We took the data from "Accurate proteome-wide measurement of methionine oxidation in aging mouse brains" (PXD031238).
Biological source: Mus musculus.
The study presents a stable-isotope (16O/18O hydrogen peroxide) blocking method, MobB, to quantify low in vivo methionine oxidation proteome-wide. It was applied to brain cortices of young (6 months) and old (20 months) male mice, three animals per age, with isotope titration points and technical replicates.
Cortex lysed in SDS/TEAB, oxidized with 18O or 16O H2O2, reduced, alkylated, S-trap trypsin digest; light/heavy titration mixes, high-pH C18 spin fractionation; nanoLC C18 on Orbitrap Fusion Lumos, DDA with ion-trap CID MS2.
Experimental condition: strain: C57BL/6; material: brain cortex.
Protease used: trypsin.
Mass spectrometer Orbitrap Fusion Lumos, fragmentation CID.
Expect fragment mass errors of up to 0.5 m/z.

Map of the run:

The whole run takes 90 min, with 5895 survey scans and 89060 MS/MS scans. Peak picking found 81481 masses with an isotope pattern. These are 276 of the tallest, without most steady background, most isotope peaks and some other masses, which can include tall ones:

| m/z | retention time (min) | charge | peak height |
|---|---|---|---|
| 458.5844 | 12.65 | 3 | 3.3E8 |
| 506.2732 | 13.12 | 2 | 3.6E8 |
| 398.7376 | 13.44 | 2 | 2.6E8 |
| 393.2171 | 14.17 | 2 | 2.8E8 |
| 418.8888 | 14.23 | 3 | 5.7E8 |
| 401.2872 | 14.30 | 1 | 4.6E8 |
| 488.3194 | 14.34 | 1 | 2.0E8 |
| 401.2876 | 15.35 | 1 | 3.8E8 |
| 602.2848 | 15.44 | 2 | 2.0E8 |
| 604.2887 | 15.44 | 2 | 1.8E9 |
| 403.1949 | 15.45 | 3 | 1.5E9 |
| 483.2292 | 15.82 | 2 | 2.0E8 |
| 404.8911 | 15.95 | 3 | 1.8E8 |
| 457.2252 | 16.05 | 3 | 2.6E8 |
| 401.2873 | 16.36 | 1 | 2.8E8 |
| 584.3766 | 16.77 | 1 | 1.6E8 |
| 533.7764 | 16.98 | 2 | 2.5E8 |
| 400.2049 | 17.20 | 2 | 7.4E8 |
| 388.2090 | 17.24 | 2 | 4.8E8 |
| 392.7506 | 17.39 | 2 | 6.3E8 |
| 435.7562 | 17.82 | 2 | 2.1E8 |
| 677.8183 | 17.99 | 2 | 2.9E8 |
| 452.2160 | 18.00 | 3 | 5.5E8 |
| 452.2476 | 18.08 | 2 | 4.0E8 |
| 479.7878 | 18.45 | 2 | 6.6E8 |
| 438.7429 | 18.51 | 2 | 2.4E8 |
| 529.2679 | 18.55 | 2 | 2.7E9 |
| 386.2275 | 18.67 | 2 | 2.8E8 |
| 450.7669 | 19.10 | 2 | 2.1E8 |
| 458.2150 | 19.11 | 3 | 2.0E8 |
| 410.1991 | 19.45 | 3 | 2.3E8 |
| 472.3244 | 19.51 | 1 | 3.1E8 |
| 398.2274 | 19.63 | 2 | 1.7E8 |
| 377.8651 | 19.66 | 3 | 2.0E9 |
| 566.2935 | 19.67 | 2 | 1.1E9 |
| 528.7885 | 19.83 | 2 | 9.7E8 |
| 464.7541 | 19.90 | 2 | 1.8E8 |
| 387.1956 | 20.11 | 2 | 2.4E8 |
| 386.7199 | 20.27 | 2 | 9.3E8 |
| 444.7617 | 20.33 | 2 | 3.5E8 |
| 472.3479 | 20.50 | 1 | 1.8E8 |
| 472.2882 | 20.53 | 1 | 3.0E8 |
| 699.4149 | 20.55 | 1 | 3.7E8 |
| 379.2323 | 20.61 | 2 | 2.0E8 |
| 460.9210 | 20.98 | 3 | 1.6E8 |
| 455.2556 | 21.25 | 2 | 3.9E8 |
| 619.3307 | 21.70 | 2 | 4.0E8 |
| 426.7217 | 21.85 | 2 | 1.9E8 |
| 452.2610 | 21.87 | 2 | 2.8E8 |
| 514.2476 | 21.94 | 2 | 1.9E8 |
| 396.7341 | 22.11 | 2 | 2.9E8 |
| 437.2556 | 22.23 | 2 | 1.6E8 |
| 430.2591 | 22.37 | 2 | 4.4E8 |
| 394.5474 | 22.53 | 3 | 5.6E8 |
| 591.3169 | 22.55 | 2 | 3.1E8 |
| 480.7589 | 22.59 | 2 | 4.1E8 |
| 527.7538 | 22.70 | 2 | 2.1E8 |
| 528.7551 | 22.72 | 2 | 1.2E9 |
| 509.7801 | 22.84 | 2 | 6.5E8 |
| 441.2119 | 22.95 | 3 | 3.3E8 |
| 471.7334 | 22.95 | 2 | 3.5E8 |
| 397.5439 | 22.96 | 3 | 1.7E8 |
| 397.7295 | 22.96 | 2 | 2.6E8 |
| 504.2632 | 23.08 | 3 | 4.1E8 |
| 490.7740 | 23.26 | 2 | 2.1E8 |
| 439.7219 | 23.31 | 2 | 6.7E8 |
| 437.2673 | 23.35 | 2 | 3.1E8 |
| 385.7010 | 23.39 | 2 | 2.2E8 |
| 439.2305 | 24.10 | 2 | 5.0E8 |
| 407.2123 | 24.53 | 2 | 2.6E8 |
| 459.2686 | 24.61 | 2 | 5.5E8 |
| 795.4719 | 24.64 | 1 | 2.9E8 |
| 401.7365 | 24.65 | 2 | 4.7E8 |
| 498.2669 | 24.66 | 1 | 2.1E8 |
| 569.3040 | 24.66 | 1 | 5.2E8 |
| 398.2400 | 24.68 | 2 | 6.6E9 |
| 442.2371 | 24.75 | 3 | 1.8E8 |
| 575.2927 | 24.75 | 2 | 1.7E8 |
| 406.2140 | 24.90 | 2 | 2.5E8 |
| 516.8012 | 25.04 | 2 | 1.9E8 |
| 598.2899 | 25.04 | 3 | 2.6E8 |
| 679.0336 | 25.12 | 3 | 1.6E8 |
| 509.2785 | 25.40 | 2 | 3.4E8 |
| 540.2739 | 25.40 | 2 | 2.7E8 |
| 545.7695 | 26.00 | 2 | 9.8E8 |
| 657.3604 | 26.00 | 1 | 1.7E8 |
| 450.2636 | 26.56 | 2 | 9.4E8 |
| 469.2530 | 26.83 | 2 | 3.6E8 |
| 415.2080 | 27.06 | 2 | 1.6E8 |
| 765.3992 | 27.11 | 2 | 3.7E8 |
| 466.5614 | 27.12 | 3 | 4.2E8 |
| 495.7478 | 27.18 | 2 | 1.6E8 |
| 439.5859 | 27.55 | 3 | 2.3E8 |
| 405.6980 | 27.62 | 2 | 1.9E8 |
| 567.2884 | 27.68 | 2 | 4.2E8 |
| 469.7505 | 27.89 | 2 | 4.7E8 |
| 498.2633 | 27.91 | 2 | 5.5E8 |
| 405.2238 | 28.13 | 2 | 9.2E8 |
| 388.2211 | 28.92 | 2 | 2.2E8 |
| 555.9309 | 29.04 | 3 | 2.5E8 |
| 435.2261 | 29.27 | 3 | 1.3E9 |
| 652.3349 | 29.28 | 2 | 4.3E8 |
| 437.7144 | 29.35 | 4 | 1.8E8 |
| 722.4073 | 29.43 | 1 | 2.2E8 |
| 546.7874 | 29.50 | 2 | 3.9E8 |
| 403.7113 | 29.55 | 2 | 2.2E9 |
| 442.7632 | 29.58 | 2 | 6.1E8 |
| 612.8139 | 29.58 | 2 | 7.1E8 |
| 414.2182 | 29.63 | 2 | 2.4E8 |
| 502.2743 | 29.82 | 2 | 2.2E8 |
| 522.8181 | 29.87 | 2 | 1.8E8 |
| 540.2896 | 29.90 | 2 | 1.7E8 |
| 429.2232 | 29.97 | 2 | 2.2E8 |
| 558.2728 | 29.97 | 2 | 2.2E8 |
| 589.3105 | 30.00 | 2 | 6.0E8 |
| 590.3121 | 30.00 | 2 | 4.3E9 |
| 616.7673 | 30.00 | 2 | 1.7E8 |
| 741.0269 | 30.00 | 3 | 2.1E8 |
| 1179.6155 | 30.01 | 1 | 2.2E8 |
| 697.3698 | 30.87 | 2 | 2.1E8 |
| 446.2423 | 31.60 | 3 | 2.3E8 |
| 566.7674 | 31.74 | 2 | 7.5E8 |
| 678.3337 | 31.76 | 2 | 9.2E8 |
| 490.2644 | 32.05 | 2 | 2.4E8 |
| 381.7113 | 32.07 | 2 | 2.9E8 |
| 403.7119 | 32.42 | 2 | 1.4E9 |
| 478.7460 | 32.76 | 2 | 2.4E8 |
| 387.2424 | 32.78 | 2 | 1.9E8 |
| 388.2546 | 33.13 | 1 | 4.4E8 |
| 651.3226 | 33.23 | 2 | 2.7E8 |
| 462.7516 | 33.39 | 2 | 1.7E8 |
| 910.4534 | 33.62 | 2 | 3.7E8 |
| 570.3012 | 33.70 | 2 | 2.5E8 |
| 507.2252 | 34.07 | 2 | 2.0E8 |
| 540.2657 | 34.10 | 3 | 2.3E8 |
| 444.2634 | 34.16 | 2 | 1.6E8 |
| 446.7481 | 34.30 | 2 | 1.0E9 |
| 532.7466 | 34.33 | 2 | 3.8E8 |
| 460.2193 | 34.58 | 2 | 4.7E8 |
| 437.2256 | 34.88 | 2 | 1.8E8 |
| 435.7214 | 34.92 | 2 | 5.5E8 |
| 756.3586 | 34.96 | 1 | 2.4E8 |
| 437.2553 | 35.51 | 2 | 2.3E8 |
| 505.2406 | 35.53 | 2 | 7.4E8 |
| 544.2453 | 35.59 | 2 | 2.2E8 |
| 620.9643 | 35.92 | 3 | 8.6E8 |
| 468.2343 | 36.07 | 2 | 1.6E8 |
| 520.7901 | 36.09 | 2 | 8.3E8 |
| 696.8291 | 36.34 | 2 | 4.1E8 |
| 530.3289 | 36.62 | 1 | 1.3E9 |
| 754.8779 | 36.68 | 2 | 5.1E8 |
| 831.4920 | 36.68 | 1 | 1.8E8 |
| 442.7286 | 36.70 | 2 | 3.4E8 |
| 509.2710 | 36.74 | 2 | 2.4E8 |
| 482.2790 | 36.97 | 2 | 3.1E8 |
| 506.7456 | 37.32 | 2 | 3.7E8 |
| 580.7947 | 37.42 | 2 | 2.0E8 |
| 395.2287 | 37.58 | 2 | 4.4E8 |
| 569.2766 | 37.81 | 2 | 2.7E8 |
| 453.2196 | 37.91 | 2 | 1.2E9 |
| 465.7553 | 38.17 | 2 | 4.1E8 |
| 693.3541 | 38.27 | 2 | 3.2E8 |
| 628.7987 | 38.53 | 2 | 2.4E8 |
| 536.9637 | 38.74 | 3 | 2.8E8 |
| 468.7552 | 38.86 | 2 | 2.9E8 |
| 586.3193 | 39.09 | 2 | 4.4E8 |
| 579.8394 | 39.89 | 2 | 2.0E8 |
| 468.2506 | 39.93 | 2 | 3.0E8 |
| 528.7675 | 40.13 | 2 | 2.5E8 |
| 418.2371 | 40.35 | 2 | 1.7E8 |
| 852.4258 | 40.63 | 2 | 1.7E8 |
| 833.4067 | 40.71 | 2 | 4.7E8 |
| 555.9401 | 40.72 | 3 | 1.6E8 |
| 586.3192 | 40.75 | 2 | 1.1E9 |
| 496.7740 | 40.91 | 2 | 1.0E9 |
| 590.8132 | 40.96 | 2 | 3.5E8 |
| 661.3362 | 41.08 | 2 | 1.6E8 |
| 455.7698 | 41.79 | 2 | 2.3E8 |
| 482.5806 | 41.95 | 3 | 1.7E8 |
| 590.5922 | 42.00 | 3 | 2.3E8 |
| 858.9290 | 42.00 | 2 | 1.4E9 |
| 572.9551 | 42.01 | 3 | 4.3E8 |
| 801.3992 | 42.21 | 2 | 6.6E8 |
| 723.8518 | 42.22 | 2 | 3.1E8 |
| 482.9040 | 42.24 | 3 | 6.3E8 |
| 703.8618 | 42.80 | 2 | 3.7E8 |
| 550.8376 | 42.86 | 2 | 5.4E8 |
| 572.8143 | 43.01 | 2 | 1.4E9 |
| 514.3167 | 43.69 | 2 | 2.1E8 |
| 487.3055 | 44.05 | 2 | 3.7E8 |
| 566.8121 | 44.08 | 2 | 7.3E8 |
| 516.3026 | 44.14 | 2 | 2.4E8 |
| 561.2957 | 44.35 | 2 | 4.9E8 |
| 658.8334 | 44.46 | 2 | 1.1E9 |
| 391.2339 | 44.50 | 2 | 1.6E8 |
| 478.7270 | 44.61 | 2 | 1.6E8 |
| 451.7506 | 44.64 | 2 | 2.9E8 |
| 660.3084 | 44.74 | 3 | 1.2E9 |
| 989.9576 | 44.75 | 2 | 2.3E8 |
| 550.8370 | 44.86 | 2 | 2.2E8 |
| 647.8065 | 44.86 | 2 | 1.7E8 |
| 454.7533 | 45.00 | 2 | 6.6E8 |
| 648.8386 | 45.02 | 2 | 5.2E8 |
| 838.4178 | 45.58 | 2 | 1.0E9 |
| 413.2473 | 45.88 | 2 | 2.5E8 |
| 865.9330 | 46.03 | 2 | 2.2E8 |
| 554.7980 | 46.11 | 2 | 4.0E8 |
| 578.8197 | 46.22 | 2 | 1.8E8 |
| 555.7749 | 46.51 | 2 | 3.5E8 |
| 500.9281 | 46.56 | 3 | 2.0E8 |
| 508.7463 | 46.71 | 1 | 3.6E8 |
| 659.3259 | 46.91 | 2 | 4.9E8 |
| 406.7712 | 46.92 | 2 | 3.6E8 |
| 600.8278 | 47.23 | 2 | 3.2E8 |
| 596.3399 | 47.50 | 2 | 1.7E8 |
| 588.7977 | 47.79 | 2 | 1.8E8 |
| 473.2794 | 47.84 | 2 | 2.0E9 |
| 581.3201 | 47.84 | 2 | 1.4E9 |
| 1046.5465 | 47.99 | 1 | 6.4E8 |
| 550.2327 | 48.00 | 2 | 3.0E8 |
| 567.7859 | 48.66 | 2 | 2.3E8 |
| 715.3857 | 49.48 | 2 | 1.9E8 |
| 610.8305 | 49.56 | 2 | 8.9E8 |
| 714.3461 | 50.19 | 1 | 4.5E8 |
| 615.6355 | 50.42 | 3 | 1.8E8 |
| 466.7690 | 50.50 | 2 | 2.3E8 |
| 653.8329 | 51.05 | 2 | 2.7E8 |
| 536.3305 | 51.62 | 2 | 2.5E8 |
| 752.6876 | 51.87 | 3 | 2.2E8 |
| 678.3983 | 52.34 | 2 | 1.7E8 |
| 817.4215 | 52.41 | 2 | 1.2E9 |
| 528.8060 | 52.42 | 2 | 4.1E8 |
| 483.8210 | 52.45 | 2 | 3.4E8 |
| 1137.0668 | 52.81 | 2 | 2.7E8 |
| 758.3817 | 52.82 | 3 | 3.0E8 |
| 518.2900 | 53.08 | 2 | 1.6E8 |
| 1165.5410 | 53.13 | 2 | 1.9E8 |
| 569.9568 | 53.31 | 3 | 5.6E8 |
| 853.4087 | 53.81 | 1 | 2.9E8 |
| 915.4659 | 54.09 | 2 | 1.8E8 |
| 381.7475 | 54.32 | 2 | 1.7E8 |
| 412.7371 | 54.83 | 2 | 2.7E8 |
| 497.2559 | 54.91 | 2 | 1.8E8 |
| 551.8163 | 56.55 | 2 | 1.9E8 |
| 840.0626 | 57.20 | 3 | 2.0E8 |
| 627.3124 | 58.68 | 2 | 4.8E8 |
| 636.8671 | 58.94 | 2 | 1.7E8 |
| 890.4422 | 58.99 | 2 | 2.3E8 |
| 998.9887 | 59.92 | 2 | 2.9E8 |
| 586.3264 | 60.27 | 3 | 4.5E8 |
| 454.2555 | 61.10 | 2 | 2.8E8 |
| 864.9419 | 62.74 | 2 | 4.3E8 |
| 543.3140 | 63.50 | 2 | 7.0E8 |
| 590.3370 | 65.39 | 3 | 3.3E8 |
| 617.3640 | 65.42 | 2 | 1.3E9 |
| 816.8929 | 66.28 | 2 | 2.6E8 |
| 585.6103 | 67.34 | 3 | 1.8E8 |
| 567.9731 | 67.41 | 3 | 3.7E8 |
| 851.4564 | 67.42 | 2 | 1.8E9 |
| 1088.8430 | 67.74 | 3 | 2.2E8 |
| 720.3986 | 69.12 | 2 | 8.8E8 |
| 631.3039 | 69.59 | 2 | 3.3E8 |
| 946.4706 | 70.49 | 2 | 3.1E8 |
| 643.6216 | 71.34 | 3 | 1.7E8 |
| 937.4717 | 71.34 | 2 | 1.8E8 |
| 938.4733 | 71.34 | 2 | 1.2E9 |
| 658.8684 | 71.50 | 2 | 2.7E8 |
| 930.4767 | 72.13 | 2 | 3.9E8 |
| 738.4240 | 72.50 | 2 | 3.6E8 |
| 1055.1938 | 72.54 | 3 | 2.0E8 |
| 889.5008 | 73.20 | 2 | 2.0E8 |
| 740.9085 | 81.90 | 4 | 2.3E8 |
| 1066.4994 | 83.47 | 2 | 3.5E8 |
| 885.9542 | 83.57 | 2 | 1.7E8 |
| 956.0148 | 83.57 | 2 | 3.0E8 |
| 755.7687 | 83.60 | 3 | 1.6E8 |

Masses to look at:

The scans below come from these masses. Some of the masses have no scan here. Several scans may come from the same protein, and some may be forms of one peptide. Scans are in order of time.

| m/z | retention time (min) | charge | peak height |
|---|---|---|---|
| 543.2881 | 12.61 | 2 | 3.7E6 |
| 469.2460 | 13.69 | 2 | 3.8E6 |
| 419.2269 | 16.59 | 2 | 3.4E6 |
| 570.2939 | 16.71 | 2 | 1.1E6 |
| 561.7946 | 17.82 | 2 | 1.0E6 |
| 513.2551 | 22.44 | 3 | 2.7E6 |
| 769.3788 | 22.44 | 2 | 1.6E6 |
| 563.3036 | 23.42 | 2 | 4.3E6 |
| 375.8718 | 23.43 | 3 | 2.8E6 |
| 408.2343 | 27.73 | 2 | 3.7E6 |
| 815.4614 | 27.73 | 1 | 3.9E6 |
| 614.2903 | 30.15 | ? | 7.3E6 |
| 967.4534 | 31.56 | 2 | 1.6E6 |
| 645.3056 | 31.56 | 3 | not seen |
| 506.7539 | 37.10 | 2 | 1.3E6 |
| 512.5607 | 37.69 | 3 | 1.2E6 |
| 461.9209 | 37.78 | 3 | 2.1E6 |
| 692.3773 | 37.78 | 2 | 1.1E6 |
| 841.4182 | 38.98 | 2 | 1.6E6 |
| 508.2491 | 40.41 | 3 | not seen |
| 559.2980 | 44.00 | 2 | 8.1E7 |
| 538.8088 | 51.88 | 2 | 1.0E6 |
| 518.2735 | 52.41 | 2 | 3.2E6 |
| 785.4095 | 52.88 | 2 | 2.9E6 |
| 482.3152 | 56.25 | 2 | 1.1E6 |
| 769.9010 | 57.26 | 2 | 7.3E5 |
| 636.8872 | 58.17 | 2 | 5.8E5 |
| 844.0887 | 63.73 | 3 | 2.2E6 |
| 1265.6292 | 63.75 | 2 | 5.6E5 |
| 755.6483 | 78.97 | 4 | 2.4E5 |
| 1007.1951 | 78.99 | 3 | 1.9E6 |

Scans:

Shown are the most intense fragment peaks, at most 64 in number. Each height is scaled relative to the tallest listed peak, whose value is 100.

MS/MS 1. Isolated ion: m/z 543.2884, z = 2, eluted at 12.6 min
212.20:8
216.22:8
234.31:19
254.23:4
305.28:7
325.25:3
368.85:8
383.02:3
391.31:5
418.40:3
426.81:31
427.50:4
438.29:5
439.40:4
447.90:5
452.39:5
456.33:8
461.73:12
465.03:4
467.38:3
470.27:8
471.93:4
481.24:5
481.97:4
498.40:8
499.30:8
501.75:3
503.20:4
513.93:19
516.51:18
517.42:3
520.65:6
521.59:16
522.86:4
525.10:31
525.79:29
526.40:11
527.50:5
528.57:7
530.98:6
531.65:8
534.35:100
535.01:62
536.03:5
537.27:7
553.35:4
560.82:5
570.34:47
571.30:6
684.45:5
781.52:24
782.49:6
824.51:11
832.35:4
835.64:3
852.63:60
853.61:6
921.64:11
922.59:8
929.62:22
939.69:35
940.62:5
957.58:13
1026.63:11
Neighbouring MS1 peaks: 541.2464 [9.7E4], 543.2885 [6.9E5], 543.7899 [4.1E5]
Hits:
1. RPTTNPNASK | high, 99%
Peak identities:
216.22	y2-H2O
234.31	y2
254.23	b2
305.28	y3
426.81	b8(2+)
456.33	b4
498.40	y5-H2O
516.51	y5
517.42	y5 M+1
534.35	p-H2O(2+)
553.35	b5-NH3
570.34	b5
571.30	b5 M+1
781.52	b7
782.49	b7 M+1
835.64	b8-NH3
852.63	b8
853.61	b8 M+1
921.64	b9-H2O
929.62	y9
939.69	b9
940.62	b9 M+1

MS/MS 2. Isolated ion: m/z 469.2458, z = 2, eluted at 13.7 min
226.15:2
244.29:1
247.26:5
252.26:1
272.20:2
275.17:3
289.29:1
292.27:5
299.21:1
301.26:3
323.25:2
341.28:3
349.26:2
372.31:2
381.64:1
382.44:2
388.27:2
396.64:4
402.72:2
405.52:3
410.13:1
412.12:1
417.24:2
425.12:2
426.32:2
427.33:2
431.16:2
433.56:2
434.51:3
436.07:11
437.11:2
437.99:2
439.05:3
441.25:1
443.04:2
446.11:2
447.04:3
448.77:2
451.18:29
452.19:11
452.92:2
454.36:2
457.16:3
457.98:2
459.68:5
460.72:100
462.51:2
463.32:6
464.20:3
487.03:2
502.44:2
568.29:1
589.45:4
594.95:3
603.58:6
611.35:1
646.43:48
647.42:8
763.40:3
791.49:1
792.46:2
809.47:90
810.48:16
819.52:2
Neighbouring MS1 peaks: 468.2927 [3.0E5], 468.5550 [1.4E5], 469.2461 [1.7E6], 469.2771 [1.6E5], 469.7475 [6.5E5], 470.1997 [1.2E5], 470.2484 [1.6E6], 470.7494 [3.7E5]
Hits:
1. KYGSNVNR | high, 99%
Peak identities:
275.17	b2-NH3
292.27	b2
460.72	p-H2O(2+)
502.44	y4
589.45	y5
646.43	y6
647.42	y6 M+1
763.40	b7
792.46	y7-NH3
809.47	y7
810.48	y7 M+1

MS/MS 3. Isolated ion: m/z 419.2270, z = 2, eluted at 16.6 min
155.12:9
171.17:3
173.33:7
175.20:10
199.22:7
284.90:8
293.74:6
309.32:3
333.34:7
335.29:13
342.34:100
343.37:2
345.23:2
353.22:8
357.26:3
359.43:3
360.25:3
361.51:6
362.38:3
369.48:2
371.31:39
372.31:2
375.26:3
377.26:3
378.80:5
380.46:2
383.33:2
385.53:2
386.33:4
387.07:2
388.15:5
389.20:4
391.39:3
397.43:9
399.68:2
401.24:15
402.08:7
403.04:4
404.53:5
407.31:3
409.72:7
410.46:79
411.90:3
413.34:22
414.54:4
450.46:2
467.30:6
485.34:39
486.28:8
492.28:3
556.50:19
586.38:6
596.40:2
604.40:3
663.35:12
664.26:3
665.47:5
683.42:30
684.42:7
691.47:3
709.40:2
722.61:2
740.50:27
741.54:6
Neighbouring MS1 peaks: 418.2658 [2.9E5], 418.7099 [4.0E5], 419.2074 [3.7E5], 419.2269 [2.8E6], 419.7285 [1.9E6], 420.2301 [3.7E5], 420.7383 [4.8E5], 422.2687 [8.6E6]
Hits:
1. PGPTPPGSK | high, 99%
Peak identities:
155.12	b2
335.29	b4-H2O
342.34	y7(2+)
353.22	b4
410.46	p-H2O(2+)
467.30	y5-H2O
485.34	y5
486.28	y5 M+1
604.40	b7
663.35	a8
665.47	y7-H2O
683.42	y7
684.42	y7 M+1
691.47	b8
740.50	y8
741.54	y8 M+1

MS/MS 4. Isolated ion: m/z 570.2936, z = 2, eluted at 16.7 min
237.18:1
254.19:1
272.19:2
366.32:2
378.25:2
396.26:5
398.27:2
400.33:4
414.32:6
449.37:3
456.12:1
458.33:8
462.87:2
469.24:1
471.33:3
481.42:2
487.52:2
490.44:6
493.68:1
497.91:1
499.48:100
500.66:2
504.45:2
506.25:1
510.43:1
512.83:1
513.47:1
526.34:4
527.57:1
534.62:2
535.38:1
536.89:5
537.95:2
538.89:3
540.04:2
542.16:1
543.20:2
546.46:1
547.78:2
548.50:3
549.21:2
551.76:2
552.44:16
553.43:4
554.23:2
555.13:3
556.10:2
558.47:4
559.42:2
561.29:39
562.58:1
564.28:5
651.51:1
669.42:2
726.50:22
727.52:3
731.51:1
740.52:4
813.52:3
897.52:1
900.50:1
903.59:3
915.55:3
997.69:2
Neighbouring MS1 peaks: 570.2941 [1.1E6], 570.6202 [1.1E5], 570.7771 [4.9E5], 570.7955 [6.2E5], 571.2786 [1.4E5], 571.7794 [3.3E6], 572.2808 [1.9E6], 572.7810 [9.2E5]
Hits:
1. AAPSSPGTAPAGR | high, 99%
Peak identities:
396.26	b5-H2O
400.33	y4
414.32	b5
471.33	y5
499.48	y11(2+)
561.29	p-H2O(2+)
726.50	y8
727.52	y8 M+1
740.52	b9
813.52	y9

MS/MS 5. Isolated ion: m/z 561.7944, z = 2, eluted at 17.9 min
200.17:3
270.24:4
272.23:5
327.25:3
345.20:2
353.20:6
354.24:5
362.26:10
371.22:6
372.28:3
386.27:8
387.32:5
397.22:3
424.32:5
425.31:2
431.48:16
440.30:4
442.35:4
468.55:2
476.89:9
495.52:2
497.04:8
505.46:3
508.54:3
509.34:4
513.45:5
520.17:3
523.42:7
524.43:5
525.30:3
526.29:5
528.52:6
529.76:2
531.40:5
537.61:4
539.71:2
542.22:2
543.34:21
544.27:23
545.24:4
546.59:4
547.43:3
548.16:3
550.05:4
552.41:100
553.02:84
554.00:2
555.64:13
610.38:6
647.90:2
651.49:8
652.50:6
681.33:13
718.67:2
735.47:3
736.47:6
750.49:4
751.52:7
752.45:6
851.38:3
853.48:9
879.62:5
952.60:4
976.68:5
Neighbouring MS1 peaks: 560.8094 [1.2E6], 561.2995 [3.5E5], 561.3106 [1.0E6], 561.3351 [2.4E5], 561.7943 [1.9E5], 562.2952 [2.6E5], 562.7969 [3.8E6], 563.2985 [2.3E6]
Hits:
1. AVVTAATM(+15.99)QSK | high, 99%
Peak identities:
270.24	b3
345.20	y3-NH3
353.20	b4-H2O
362.26	y3
371.22	b4
424.32	b5-H2O
442.35	b5
476.89	y9(2+)
509.34	y4
513.45	b6
552.41	p-H2O(2+)
610.38	y5
681.33	y6
735.47	y7-NH3
853.48	y8
952.60	y9
976.68	b10

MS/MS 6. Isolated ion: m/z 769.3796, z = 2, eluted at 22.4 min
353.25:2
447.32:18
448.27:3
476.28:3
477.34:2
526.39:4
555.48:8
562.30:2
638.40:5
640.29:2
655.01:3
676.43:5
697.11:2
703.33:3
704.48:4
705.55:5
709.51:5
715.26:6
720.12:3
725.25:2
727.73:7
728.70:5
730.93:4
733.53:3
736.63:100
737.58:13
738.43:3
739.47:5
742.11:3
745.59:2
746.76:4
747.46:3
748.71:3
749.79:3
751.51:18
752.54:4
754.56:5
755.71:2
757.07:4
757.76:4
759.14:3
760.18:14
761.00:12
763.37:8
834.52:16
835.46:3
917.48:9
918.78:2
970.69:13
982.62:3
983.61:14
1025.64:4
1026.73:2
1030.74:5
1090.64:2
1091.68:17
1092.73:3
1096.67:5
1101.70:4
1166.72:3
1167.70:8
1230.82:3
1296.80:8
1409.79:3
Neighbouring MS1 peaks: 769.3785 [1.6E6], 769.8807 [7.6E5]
Hits:
1. KLEALM(+15.99)ASNDSANR as its M+2 isotope | high, 99%
Peak identities:
353.25	b3-H2O
447.32	y4
448.27	y4 M+1
555.48	b5
562.30	y5
676.43	y6
704.48	y13(2+)
760.18	p-NH3(2+)
763.37	y7
834.52	y8
835.46	y8 M+1

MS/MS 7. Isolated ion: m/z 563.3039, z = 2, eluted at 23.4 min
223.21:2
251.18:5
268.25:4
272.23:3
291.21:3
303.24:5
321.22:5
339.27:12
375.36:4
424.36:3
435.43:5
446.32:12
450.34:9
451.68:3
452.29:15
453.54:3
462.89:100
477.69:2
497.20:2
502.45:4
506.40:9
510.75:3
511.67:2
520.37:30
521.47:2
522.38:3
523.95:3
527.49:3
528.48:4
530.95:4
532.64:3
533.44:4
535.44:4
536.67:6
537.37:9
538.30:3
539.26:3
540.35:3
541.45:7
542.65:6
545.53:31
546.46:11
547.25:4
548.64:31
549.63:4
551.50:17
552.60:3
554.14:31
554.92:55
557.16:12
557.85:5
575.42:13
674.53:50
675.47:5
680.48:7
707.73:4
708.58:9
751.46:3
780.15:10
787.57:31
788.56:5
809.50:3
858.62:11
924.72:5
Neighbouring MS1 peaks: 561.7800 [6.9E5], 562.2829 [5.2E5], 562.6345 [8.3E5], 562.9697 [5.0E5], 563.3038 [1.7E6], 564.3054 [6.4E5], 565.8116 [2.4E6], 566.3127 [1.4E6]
Hits:
1. NSHIVEASIR | high, 99%
Peak identities:
321.22	b3-H2O
339.27	b3
375.36	y3
424.36	a4
435.43	b4-NH3
446.32	y4
452.29	b4
462.89	y8(2+)
506.40	y9(2+)
533.44	b5-H2O
551.50	b5
552.60	b5 M+1
554.14	p-H2O(2+)
575.42	y5
674.53	y6
675.47	y6 M+1
680.48	b6
751.46	b7
787.57	y7
788.56	y7 M+1
924.72	y8

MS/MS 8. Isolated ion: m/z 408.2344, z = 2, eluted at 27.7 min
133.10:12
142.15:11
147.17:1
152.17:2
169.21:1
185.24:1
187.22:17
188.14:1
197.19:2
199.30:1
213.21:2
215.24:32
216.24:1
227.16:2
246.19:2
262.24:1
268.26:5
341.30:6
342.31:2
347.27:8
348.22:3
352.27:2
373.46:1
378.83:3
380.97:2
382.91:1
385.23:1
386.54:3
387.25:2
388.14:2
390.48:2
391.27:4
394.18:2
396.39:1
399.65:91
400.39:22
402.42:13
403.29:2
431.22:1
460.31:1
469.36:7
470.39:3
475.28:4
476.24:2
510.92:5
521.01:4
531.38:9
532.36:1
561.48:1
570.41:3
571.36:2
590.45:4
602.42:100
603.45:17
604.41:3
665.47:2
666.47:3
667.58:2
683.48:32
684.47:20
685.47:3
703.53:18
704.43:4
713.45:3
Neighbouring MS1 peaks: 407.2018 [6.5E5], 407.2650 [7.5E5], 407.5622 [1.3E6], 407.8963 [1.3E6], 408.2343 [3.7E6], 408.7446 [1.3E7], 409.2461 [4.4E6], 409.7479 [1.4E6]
Hits:
1. VLQQTLN | fairly high, 95%
Peak identities:
133.10	y1
246.19	y2
341.30	b3
347.27	y3
399.65	p-H2O(2+)
469.36	b4
470.39	b4 M+1
475.28	y4
570.41	b5
665.47	b6-H2O
666.47	b6-NH3
667.58	b6-NH3 M+1
683.48	b6

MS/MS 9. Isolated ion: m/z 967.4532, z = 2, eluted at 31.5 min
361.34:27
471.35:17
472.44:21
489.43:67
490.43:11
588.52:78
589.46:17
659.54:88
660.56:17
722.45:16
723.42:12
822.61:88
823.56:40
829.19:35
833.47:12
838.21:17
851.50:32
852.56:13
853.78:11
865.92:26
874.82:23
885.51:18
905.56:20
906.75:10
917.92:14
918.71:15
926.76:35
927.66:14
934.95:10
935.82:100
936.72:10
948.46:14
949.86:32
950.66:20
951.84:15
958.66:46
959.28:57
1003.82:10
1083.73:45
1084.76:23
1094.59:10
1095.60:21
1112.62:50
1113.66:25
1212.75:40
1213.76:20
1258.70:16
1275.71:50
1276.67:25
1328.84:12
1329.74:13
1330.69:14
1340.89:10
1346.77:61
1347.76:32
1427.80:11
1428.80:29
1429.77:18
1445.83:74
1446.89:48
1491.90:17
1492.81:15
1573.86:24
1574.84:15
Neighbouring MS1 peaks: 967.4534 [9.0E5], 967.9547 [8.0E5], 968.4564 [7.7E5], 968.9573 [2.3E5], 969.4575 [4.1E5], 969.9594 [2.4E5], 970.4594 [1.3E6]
Hits: no reliable match

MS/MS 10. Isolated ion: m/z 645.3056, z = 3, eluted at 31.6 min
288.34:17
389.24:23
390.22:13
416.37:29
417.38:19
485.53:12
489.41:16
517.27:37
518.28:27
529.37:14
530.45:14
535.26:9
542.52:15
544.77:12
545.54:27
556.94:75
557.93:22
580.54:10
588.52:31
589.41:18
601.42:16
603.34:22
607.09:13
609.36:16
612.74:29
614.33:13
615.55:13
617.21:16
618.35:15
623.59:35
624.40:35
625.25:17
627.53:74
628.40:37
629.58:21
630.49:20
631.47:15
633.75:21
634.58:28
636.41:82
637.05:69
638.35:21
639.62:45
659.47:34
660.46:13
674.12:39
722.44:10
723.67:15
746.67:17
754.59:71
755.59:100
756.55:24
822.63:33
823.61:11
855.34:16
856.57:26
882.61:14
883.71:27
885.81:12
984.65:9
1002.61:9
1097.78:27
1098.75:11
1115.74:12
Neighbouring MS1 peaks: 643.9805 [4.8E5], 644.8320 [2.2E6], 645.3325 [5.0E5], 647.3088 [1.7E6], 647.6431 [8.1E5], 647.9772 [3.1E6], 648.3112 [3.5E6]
Hits:
1. VSQQC[+47.9847]KENM[+15.9949]YAVQTLK | very low, 35%
Peak identities:
485.53	y8(2+)
489.41	y4
542.52	y9(2+)
556.94	b9(2+)
588.52	y5
607.09	y10(2+)
638.35	b10(2+)
639.62	p-H2O(3+)
659.47	y6
660.46	y6 M+1
674.12	b11(2+)
722.44	b6
723.67	b12(2+)
746.67	y12(2+)
822.63	y7
823.61	y7 M+1

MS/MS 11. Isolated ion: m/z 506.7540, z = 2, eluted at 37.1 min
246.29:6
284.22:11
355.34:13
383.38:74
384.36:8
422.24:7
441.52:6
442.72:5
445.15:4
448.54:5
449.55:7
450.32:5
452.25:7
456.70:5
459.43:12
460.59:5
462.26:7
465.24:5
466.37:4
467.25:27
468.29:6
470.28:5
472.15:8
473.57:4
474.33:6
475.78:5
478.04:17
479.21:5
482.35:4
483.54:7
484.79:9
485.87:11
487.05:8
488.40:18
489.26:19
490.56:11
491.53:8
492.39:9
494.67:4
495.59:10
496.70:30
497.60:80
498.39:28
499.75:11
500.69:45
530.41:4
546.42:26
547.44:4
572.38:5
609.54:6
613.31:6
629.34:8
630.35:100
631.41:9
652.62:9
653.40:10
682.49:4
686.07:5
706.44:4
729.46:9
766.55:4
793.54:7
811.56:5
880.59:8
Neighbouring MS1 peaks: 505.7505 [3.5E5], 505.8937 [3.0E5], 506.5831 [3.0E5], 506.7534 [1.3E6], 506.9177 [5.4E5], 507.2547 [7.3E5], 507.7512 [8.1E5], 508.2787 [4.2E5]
Hits: no confident match

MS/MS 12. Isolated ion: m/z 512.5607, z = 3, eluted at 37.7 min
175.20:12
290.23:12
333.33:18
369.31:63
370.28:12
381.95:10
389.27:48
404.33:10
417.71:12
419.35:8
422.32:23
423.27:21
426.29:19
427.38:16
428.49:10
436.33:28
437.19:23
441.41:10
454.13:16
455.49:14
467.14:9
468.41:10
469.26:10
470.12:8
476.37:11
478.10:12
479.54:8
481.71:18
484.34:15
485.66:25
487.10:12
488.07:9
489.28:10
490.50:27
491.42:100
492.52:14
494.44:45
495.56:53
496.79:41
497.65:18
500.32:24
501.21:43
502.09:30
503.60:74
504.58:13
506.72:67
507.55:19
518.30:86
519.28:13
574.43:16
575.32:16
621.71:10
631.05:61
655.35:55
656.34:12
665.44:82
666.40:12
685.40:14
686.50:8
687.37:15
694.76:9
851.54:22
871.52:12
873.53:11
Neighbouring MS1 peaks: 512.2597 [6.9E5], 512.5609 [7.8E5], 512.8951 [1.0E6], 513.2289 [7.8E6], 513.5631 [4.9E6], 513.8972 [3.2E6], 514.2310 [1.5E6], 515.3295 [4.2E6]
Hits:
1. M(+15.99)QSHGQWFEVDR | high, 99%
Peak identities:
175.20	y1
290.23	y2
389.27	y3
426.29	y6(2+)
436.33	b7(2+)
490.50	y7(2+)
500.32	b4
506.72	p-H2O(3+)
518.30	y4
519.28	y4 M+1
574.43	b9(2+)
631.05	y10(2+)
665.44	y5
666.40	y5 M+1
685.40	b6
686.50	b6 M+1
851.54	y6
871.52	b7

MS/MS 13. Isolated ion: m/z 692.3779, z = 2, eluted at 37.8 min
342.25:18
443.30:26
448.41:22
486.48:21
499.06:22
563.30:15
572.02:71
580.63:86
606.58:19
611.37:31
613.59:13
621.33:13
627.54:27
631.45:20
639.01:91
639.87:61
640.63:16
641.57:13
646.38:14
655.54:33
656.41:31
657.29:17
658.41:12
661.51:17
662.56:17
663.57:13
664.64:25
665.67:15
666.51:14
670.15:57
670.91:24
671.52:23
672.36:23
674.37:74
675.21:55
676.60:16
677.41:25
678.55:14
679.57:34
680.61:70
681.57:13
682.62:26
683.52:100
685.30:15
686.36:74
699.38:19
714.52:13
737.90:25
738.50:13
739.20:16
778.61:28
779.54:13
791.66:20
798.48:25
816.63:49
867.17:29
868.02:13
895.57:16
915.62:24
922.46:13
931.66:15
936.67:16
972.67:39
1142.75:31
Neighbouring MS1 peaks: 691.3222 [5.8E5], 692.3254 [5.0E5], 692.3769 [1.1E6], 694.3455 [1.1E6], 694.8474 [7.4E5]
Hits:
1. LQGLGHFQNTIR | fairly high, 90%
Peak identities:
572.02	y10(2+)
606.58	b6
631.45	y5
683.52	p-H2O(2+)
778.61	y6
779.54	y6 M+1
915.62	y7
972.67	y8
1142.75	y10

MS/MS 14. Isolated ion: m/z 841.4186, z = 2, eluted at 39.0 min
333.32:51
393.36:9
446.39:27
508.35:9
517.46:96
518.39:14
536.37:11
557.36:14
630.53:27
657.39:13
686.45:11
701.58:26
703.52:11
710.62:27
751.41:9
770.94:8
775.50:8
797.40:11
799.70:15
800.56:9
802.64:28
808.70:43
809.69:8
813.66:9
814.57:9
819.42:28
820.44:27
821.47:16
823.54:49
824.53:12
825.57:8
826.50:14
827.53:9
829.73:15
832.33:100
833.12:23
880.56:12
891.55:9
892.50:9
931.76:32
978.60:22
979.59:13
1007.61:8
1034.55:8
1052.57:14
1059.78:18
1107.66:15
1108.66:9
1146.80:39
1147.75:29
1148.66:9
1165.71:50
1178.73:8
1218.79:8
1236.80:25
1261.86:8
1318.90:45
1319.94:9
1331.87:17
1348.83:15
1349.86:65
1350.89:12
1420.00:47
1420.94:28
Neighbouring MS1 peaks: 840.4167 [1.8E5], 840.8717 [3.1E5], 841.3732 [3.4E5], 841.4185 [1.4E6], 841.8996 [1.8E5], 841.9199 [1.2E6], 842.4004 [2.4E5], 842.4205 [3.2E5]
Hits:
1. M(+15.99)ITGDSQETAIAIASR as its M+2 isotope | high, 99%
Peak identities:
333.32	y3
446.39	y4
517.46	y5
518.39	y5 M+1
630.53	y6
701.58	y7
710.62	y14(2+)
802.64	y8
931.76	y9
1059.78	y10
1146.80	y11
1147.75	y11 M+1
1261.86	y12
1318.90	y13
1319.94	y13 M+1
1420.00	y14
1420.94	y14 M+1

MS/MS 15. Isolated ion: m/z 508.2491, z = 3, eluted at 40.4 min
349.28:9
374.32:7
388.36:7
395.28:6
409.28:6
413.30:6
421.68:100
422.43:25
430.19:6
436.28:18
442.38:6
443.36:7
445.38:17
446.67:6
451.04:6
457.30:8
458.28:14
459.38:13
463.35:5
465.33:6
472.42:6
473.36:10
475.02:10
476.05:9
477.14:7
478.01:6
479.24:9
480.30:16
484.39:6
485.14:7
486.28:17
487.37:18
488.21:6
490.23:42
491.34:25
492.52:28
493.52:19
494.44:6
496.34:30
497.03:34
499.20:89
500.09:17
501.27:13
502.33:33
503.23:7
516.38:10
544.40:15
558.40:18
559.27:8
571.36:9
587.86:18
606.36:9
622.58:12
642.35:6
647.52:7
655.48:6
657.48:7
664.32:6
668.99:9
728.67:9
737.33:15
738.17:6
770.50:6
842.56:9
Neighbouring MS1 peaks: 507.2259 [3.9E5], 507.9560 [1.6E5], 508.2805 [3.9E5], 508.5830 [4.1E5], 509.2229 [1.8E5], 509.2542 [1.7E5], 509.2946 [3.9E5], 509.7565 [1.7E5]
Hits:
1. NDSLESTGLGLSSSR | fairly high, 90%
Peak identities:
349.28	y3
430.19	b4
436.28	y4
502.33	p-H2O(3+)
544.40	b11(2+)
587.86	b12(2+)
606.36	y6
647.52	y13(2+)

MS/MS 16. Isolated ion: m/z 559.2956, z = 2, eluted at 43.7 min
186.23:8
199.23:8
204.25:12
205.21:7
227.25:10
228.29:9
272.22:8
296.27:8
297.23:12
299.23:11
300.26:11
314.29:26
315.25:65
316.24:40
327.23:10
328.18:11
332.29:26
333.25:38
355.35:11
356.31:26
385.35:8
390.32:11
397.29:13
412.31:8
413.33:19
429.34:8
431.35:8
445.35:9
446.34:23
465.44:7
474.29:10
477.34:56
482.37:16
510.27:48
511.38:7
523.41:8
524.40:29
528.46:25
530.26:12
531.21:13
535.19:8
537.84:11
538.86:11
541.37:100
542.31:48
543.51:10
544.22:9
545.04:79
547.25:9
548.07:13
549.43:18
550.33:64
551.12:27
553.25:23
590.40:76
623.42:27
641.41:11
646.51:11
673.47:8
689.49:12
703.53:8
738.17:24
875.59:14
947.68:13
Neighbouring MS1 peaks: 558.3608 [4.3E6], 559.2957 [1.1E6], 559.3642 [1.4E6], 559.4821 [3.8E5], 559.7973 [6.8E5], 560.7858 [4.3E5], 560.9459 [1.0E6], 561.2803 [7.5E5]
Hits:
1. ELDGLLSNTR | high, 99%
Peak identities:
390.32	y3
397.29	b4-H2O
429.34	y8-H2O(2+)
477.34	y4
510.27	b5-H2O
511.38	b5-H2O M+1
528.46	b5
550.33	p-H2O(2+)
590.40	y5
623.42	b6-H2O
641.41	b6
703.53	y6
875.59	y8

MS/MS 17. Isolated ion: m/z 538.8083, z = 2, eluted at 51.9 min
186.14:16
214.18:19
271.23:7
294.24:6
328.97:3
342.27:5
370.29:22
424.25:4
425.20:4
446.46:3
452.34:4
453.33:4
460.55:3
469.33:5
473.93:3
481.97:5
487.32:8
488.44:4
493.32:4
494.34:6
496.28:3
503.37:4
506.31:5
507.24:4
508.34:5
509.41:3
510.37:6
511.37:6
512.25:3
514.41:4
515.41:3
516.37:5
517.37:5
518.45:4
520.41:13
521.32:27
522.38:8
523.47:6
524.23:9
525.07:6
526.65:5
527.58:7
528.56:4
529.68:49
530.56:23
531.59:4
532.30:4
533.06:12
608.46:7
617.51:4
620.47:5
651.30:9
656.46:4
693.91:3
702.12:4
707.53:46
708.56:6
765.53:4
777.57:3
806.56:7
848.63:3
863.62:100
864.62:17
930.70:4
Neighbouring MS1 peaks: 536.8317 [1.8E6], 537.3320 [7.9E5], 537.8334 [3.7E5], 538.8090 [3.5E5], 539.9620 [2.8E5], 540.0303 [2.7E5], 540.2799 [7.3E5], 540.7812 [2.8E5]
Hits:
1. NVGVVNSLFK | high, 99%
Peak identities:
186.14	a2
214.18	b2
271.23	b3
294.24	y2
342.27	a4
370.29	b4
452.34	b5-NH3
469.33	b5
494.34	y4
529.68	p-H2O(2+)
608.46	y5
707.53	y6
708.56	y6 M+1
765.53	b8-H2O
806.56	y7
863.62	y8
864.62	y8 M+1
930.70	b9

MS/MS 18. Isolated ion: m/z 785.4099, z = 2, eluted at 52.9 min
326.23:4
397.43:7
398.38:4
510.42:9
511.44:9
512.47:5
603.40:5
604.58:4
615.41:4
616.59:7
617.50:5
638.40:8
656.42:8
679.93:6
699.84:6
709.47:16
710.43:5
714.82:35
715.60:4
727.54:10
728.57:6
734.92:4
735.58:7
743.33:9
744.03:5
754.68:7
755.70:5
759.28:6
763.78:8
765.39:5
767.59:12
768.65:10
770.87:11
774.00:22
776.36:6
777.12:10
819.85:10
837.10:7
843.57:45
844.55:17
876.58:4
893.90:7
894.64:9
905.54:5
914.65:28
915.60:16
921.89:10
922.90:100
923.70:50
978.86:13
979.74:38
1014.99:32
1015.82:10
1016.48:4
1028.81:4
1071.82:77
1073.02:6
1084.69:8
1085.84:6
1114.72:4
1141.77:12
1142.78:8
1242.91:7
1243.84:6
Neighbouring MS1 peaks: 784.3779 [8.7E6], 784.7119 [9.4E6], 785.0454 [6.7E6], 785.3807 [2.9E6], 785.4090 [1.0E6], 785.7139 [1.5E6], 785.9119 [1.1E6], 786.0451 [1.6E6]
Hits:
1. TPETGGLAPETLLDR | high, 99%
Peak identities:
638.40	b7-H2O
656.42	b7
709.47	b8-H2O
710.43	b8-H2O M+1
727.54	b8
843.57	y7
844.55	y7 M+1
914.65	y8
915.60	y8 M+1
1084.69	y10
1085.84	y10 M+1
1141.77	y11
1142.78	y11 M+1
1242.91	y12
1243.84	y12 M+1

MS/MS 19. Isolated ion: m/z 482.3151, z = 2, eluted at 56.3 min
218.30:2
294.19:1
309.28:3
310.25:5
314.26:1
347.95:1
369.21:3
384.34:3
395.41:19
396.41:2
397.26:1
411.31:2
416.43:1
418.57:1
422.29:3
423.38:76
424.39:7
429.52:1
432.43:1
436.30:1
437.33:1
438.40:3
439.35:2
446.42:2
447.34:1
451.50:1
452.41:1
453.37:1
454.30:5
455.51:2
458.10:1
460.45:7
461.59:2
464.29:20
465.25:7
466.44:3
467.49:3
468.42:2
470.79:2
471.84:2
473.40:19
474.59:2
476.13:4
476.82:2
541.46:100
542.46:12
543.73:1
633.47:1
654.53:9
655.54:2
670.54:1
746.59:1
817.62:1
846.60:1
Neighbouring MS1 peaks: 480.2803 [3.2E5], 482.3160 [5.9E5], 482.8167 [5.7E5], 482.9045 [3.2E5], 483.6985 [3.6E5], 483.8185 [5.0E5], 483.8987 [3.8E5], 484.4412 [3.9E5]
Hits:
1. VPLTPVPIK | fairly high, 95%
Peak identities:
310.25	b3
384.34	y7(2+)
438.40	y4-H2O
473.40	p-H2O(2+)
654.53	y6
655.54	y6 M+1

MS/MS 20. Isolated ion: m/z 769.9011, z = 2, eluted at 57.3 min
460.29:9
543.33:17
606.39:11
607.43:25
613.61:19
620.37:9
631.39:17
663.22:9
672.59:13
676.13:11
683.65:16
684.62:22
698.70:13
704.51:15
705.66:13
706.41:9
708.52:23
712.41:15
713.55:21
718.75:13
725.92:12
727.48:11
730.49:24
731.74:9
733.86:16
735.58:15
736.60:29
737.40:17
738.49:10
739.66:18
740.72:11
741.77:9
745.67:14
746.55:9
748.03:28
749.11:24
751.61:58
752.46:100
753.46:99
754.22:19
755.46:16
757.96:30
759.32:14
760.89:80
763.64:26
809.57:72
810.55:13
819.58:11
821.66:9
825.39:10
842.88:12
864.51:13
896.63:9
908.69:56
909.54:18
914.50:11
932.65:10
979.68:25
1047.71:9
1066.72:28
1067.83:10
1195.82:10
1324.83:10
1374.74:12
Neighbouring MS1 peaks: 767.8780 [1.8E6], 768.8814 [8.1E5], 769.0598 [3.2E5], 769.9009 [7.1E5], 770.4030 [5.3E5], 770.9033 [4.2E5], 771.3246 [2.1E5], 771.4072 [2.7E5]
Hits:
1. ITEESAVTTFEALK | high, 99%
Peak identities:
460.29	y4
607.43	y5
631.39	b6
708.52	y6
712.41	b7-H2O
713.55	y13(2+)
730.49	b7
760.89	p-H2O(2+)
809.57	y7
810.55	y7 M+1
908.69	y8
909.54	y8 M+1
914.50	b9-H2O
932.65	b9
979.68	y9
1066.72	y10
1067.83	y10 M+1
1195.82	y11
1324.83	y12
1374.74	b13-H2O

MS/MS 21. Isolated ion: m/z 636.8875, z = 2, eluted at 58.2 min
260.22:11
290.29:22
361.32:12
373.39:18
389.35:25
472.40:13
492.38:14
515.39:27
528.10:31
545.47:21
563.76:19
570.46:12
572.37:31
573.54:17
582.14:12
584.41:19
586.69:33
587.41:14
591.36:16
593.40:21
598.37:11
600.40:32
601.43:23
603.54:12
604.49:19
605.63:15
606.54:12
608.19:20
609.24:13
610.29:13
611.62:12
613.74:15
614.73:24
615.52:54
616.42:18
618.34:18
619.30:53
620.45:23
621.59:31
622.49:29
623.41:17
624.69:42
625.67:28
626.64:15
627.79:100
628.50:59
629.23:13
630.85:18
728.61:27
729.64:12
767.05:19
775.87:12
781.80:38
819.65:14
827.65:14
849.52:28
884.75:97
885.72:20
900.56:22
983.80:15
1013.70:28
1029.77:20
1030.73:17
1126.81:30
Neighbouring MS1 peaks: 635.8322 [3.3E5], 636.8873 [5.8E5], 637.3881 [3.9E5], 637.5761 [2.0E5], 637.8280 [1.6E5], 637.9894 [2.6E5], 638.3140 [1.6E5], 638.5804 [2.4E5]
Hits:
1. AFAVGVQQVLLK | high, 99%
Peak identities:
260.22	y2
290.29	b3
361.32	a4
373.39	y3
389.35	b4
472.40	y4
528.10	y10(2+)
545.47	b6
600.40	y5
627.79	p-H2O(2+)
728.61	y6
729.64	y6 M+1
827.65	y7
884.75	y8
885.72	y8 M+1
900.56	b9
983.80	y9
1013.70	b10
1126.81	b11

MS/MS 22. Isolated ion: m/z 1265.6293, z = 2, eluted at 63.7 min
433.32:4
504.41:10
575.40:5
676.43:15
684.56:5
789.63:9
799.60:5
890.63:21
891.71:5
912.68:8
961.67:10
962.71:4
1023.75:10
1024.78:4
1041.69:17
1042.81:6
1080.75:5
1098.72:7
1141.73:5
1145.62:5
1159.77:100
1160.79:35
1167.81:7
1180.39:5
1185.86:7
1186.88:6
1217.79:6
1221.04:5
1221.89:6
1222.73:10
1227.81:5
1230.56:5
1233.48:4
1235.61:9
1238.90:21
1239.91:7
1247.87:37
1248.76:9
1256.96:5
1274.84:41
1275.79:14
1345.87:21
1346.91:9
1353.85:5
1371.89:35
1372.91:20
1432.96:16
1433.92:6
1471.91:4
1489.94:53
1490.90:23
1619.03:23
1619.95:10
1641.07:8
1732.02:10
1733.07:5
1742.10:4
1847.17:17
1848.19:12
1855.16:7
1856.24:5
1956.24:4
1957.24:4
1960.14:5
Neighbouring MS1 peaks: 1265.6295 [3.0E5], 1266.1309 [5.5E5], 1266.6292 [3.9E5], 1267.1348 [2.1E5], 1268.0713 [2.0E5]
Hits:
1. IQESLIDLEGSADPTATLTAAEER | high, 99%
Peak identities:
433.32	y3
504.41	y4
575.40	y5
676.43	y6
684.56	b6
789.63	y7
799.60	b7
890.63	y8
891.71	y8 M+1
912.68	b8
961.67	y9
962.71	y9 M+1
1023.75	b9-H2O
1041.69	b9
1042.81	b9 M+1
1098.72	b10
1141.73	y11-H2O
1159.77	y11
1160.79	y11 M+1
1167.81	b11-H2O
1185.86	b11
1186.88	b11 M+1
1238.90	b12-H2O
1274.84	y12
1275.79	y12 M+1
1345.87	y13
1346.91	y13 M+1
1353.85	b13-H2O
1371.89	b13
1372.91	b13 M+1
1432.96	y14
1433.92	y14 M+1
1471.91	y15-H2O
1489.94	y15
1490.90	y15 M+1
1619.03	y16
1619.95	y16 M+1
1641.07	b16
1732.02	y17
1733.07	y17 M+1
1742.10	b17
1847.17	y18
1848.19	y18 M+1
1855.16	b18
1856.24	b18 M+1
1956.24	b19
1957.24	b19 M+1
1960.14	y19

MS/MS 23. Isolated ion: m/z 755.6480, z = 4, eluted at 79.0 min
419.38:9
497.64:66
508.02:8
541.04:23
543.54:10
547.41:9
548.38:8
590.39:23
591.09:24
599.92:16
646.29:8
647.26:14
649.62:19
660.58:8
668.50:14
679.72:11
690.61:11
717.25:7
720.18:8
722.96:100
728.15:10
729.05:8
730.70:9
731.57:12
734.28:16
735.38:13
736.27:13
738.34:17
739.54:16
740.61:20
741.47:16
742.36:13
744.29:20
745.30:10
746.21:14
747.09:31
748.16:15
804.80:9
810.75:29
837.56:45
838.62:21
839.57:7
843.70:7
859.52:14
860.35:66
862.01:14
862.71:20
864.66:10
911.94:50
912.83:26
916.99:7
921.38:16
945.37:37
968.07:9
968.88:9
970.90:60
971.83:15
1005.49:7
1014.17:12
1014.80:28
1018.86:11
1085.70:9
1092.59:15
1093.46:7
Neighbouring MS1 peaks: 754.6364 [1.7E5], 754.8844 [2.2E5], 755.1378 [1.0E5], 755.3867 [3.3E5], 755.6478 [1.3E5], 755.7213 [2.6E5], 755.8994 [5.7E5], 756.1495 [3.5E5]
Hits:
1. TPESFLGPNAALVDLDSLVSRPGPTPPGSK | fairly high, 90%
Peak identities:
497.64	y10(2+)
508.02	b10(2+)
740.61	y8
804.80	y16(2+)
837.56	y9
838.62	y9 M+1
864.66	b17(2+)
911.94	y18(2+)
921.38	b18(2+)
970.90	b19(2+)
1014.17	b20(2+)
1085.70	b11

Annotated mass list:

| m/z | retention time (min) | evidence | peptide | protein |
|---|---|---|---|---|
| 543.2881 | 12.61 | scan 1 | RPTTNPNASK | Csrp1 |
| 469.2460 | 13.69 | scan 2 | KYGSNVNR | Ppp1r9a |
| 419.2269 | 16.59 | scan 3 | PGPTPPGSK | Epn1 |
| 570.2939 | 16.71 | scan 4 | AAPSSPGTAPAGR | Pitpnm2 |
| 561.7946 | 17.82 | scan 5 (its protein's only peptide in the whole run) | AVVTAATM(+15.99)QSK | Grm8 (rests on one peptide) |
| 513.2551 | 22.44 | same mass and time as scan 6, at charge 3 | KLEALM(+15.99)ASNDSANR as its M+2 isotope | Dst |
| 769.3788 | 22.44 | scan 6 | KLEALM(+15.99)ASNDSANR as its M+2 isotope | Dst |
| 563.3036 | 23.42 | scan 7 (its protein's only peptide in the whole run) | NSHIVEASIR | Kcnj5 (or a close relative) (rests on one peptide) |
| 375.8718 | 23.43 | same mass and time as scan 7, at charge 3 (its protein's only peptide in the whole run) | NSHIVEASIR | Kcnj5 (or a close relative) (rests on one peptide) |
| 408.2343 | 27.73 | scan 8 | VLQQTLN | Ipo7 |
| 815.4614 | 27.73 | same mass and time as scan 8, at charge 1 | VLQQTLN | Ipo7 |
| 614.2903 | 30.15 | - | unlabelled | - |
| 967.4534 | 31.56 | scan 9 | unlabelled | - |
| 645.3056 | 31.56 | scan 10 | VSQQC[+47.9847]KENM[+15.9949]YAVQTLK (only a guess) | Epn1, if the peptide is right |
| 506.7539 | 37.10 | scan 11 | unlabelled | - |
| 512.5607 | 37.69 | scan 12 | M(+15.99)QSHGQWFEVDR | Cpne4 |
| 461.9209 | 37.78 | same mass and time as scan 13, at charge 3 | LQGLGHFQNTIR | Dst |
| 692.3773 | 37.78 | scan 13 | LQGLGHFQNTIR | Dst |
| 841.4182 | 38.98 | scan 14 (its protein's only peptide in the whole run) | M(+15.99)ITGDSQETAIAIASR as its M+2 isotope | Atp2c1 (rests on one peptide) |
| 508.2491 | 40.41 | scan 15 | NDSLESTGLGLSSSR | Vps50 |
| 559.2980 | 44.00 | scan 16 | ELDGLLSNTR | Pcdh10 |
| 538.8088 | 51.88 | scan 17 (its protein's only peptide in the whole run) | NVGVVNSLFK | Cog5 (rests on one peptide) |
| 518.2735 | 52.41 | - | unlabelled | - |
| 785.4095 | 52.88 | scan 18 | TPETGGLAPETLLDR | Lmtk3 |
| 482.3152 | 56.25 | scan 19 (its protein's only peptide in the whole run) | VPLTPVPIK | Sox30 (rests on one peptide) |
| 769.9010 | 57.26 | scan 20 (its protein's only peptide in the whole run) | ITEESAVTTFEALK | Rnf220 (rests on one peptide) |
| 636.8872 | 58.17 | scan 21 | AFAVGVQQVLLK | Ipo7 |
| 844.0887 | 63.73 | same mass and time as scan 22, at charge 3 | IQESLIDLEGSADPTATLTAAEER | Vps50 |
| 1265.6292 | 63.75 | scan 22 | IQESLIDLEGSADPTATLTAAEER | Vps50 |
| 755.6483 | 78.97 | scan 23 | TPESFLGPNAALVDLDSLVSRPGPTPPGSK | Epn1 |
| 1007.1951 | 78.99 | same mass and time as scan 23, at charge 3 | TPESFLGPNAALVDLDSLVSRPGPTPPGSK | Epn1 |

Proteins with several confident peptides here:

- Scans 3 and 23: 2 peptides of Epsin-1 (Epn1, Q80VP1). These scans cover residues 469-498 of its 575 residues. Scan 10 may belong here too.
- Scans 6 and 13: 2 peptides of Dystonin (Dst, Q91ZU6). These scans cover residues 5101-5112 and 5151-5164 of its 7393 residues.
- Scans 8 and 21: 2 peptides of Importin-7 (Ipo7, Q9EPL8). These scans cover residues 295-306 and 321-327 of its 1038 residues.
- Scans 15 and 22: 2 peptides of Syndetin (Vps50, Q8CI71). These scans cover residues 657-671 and 679-702 of its 964 residues.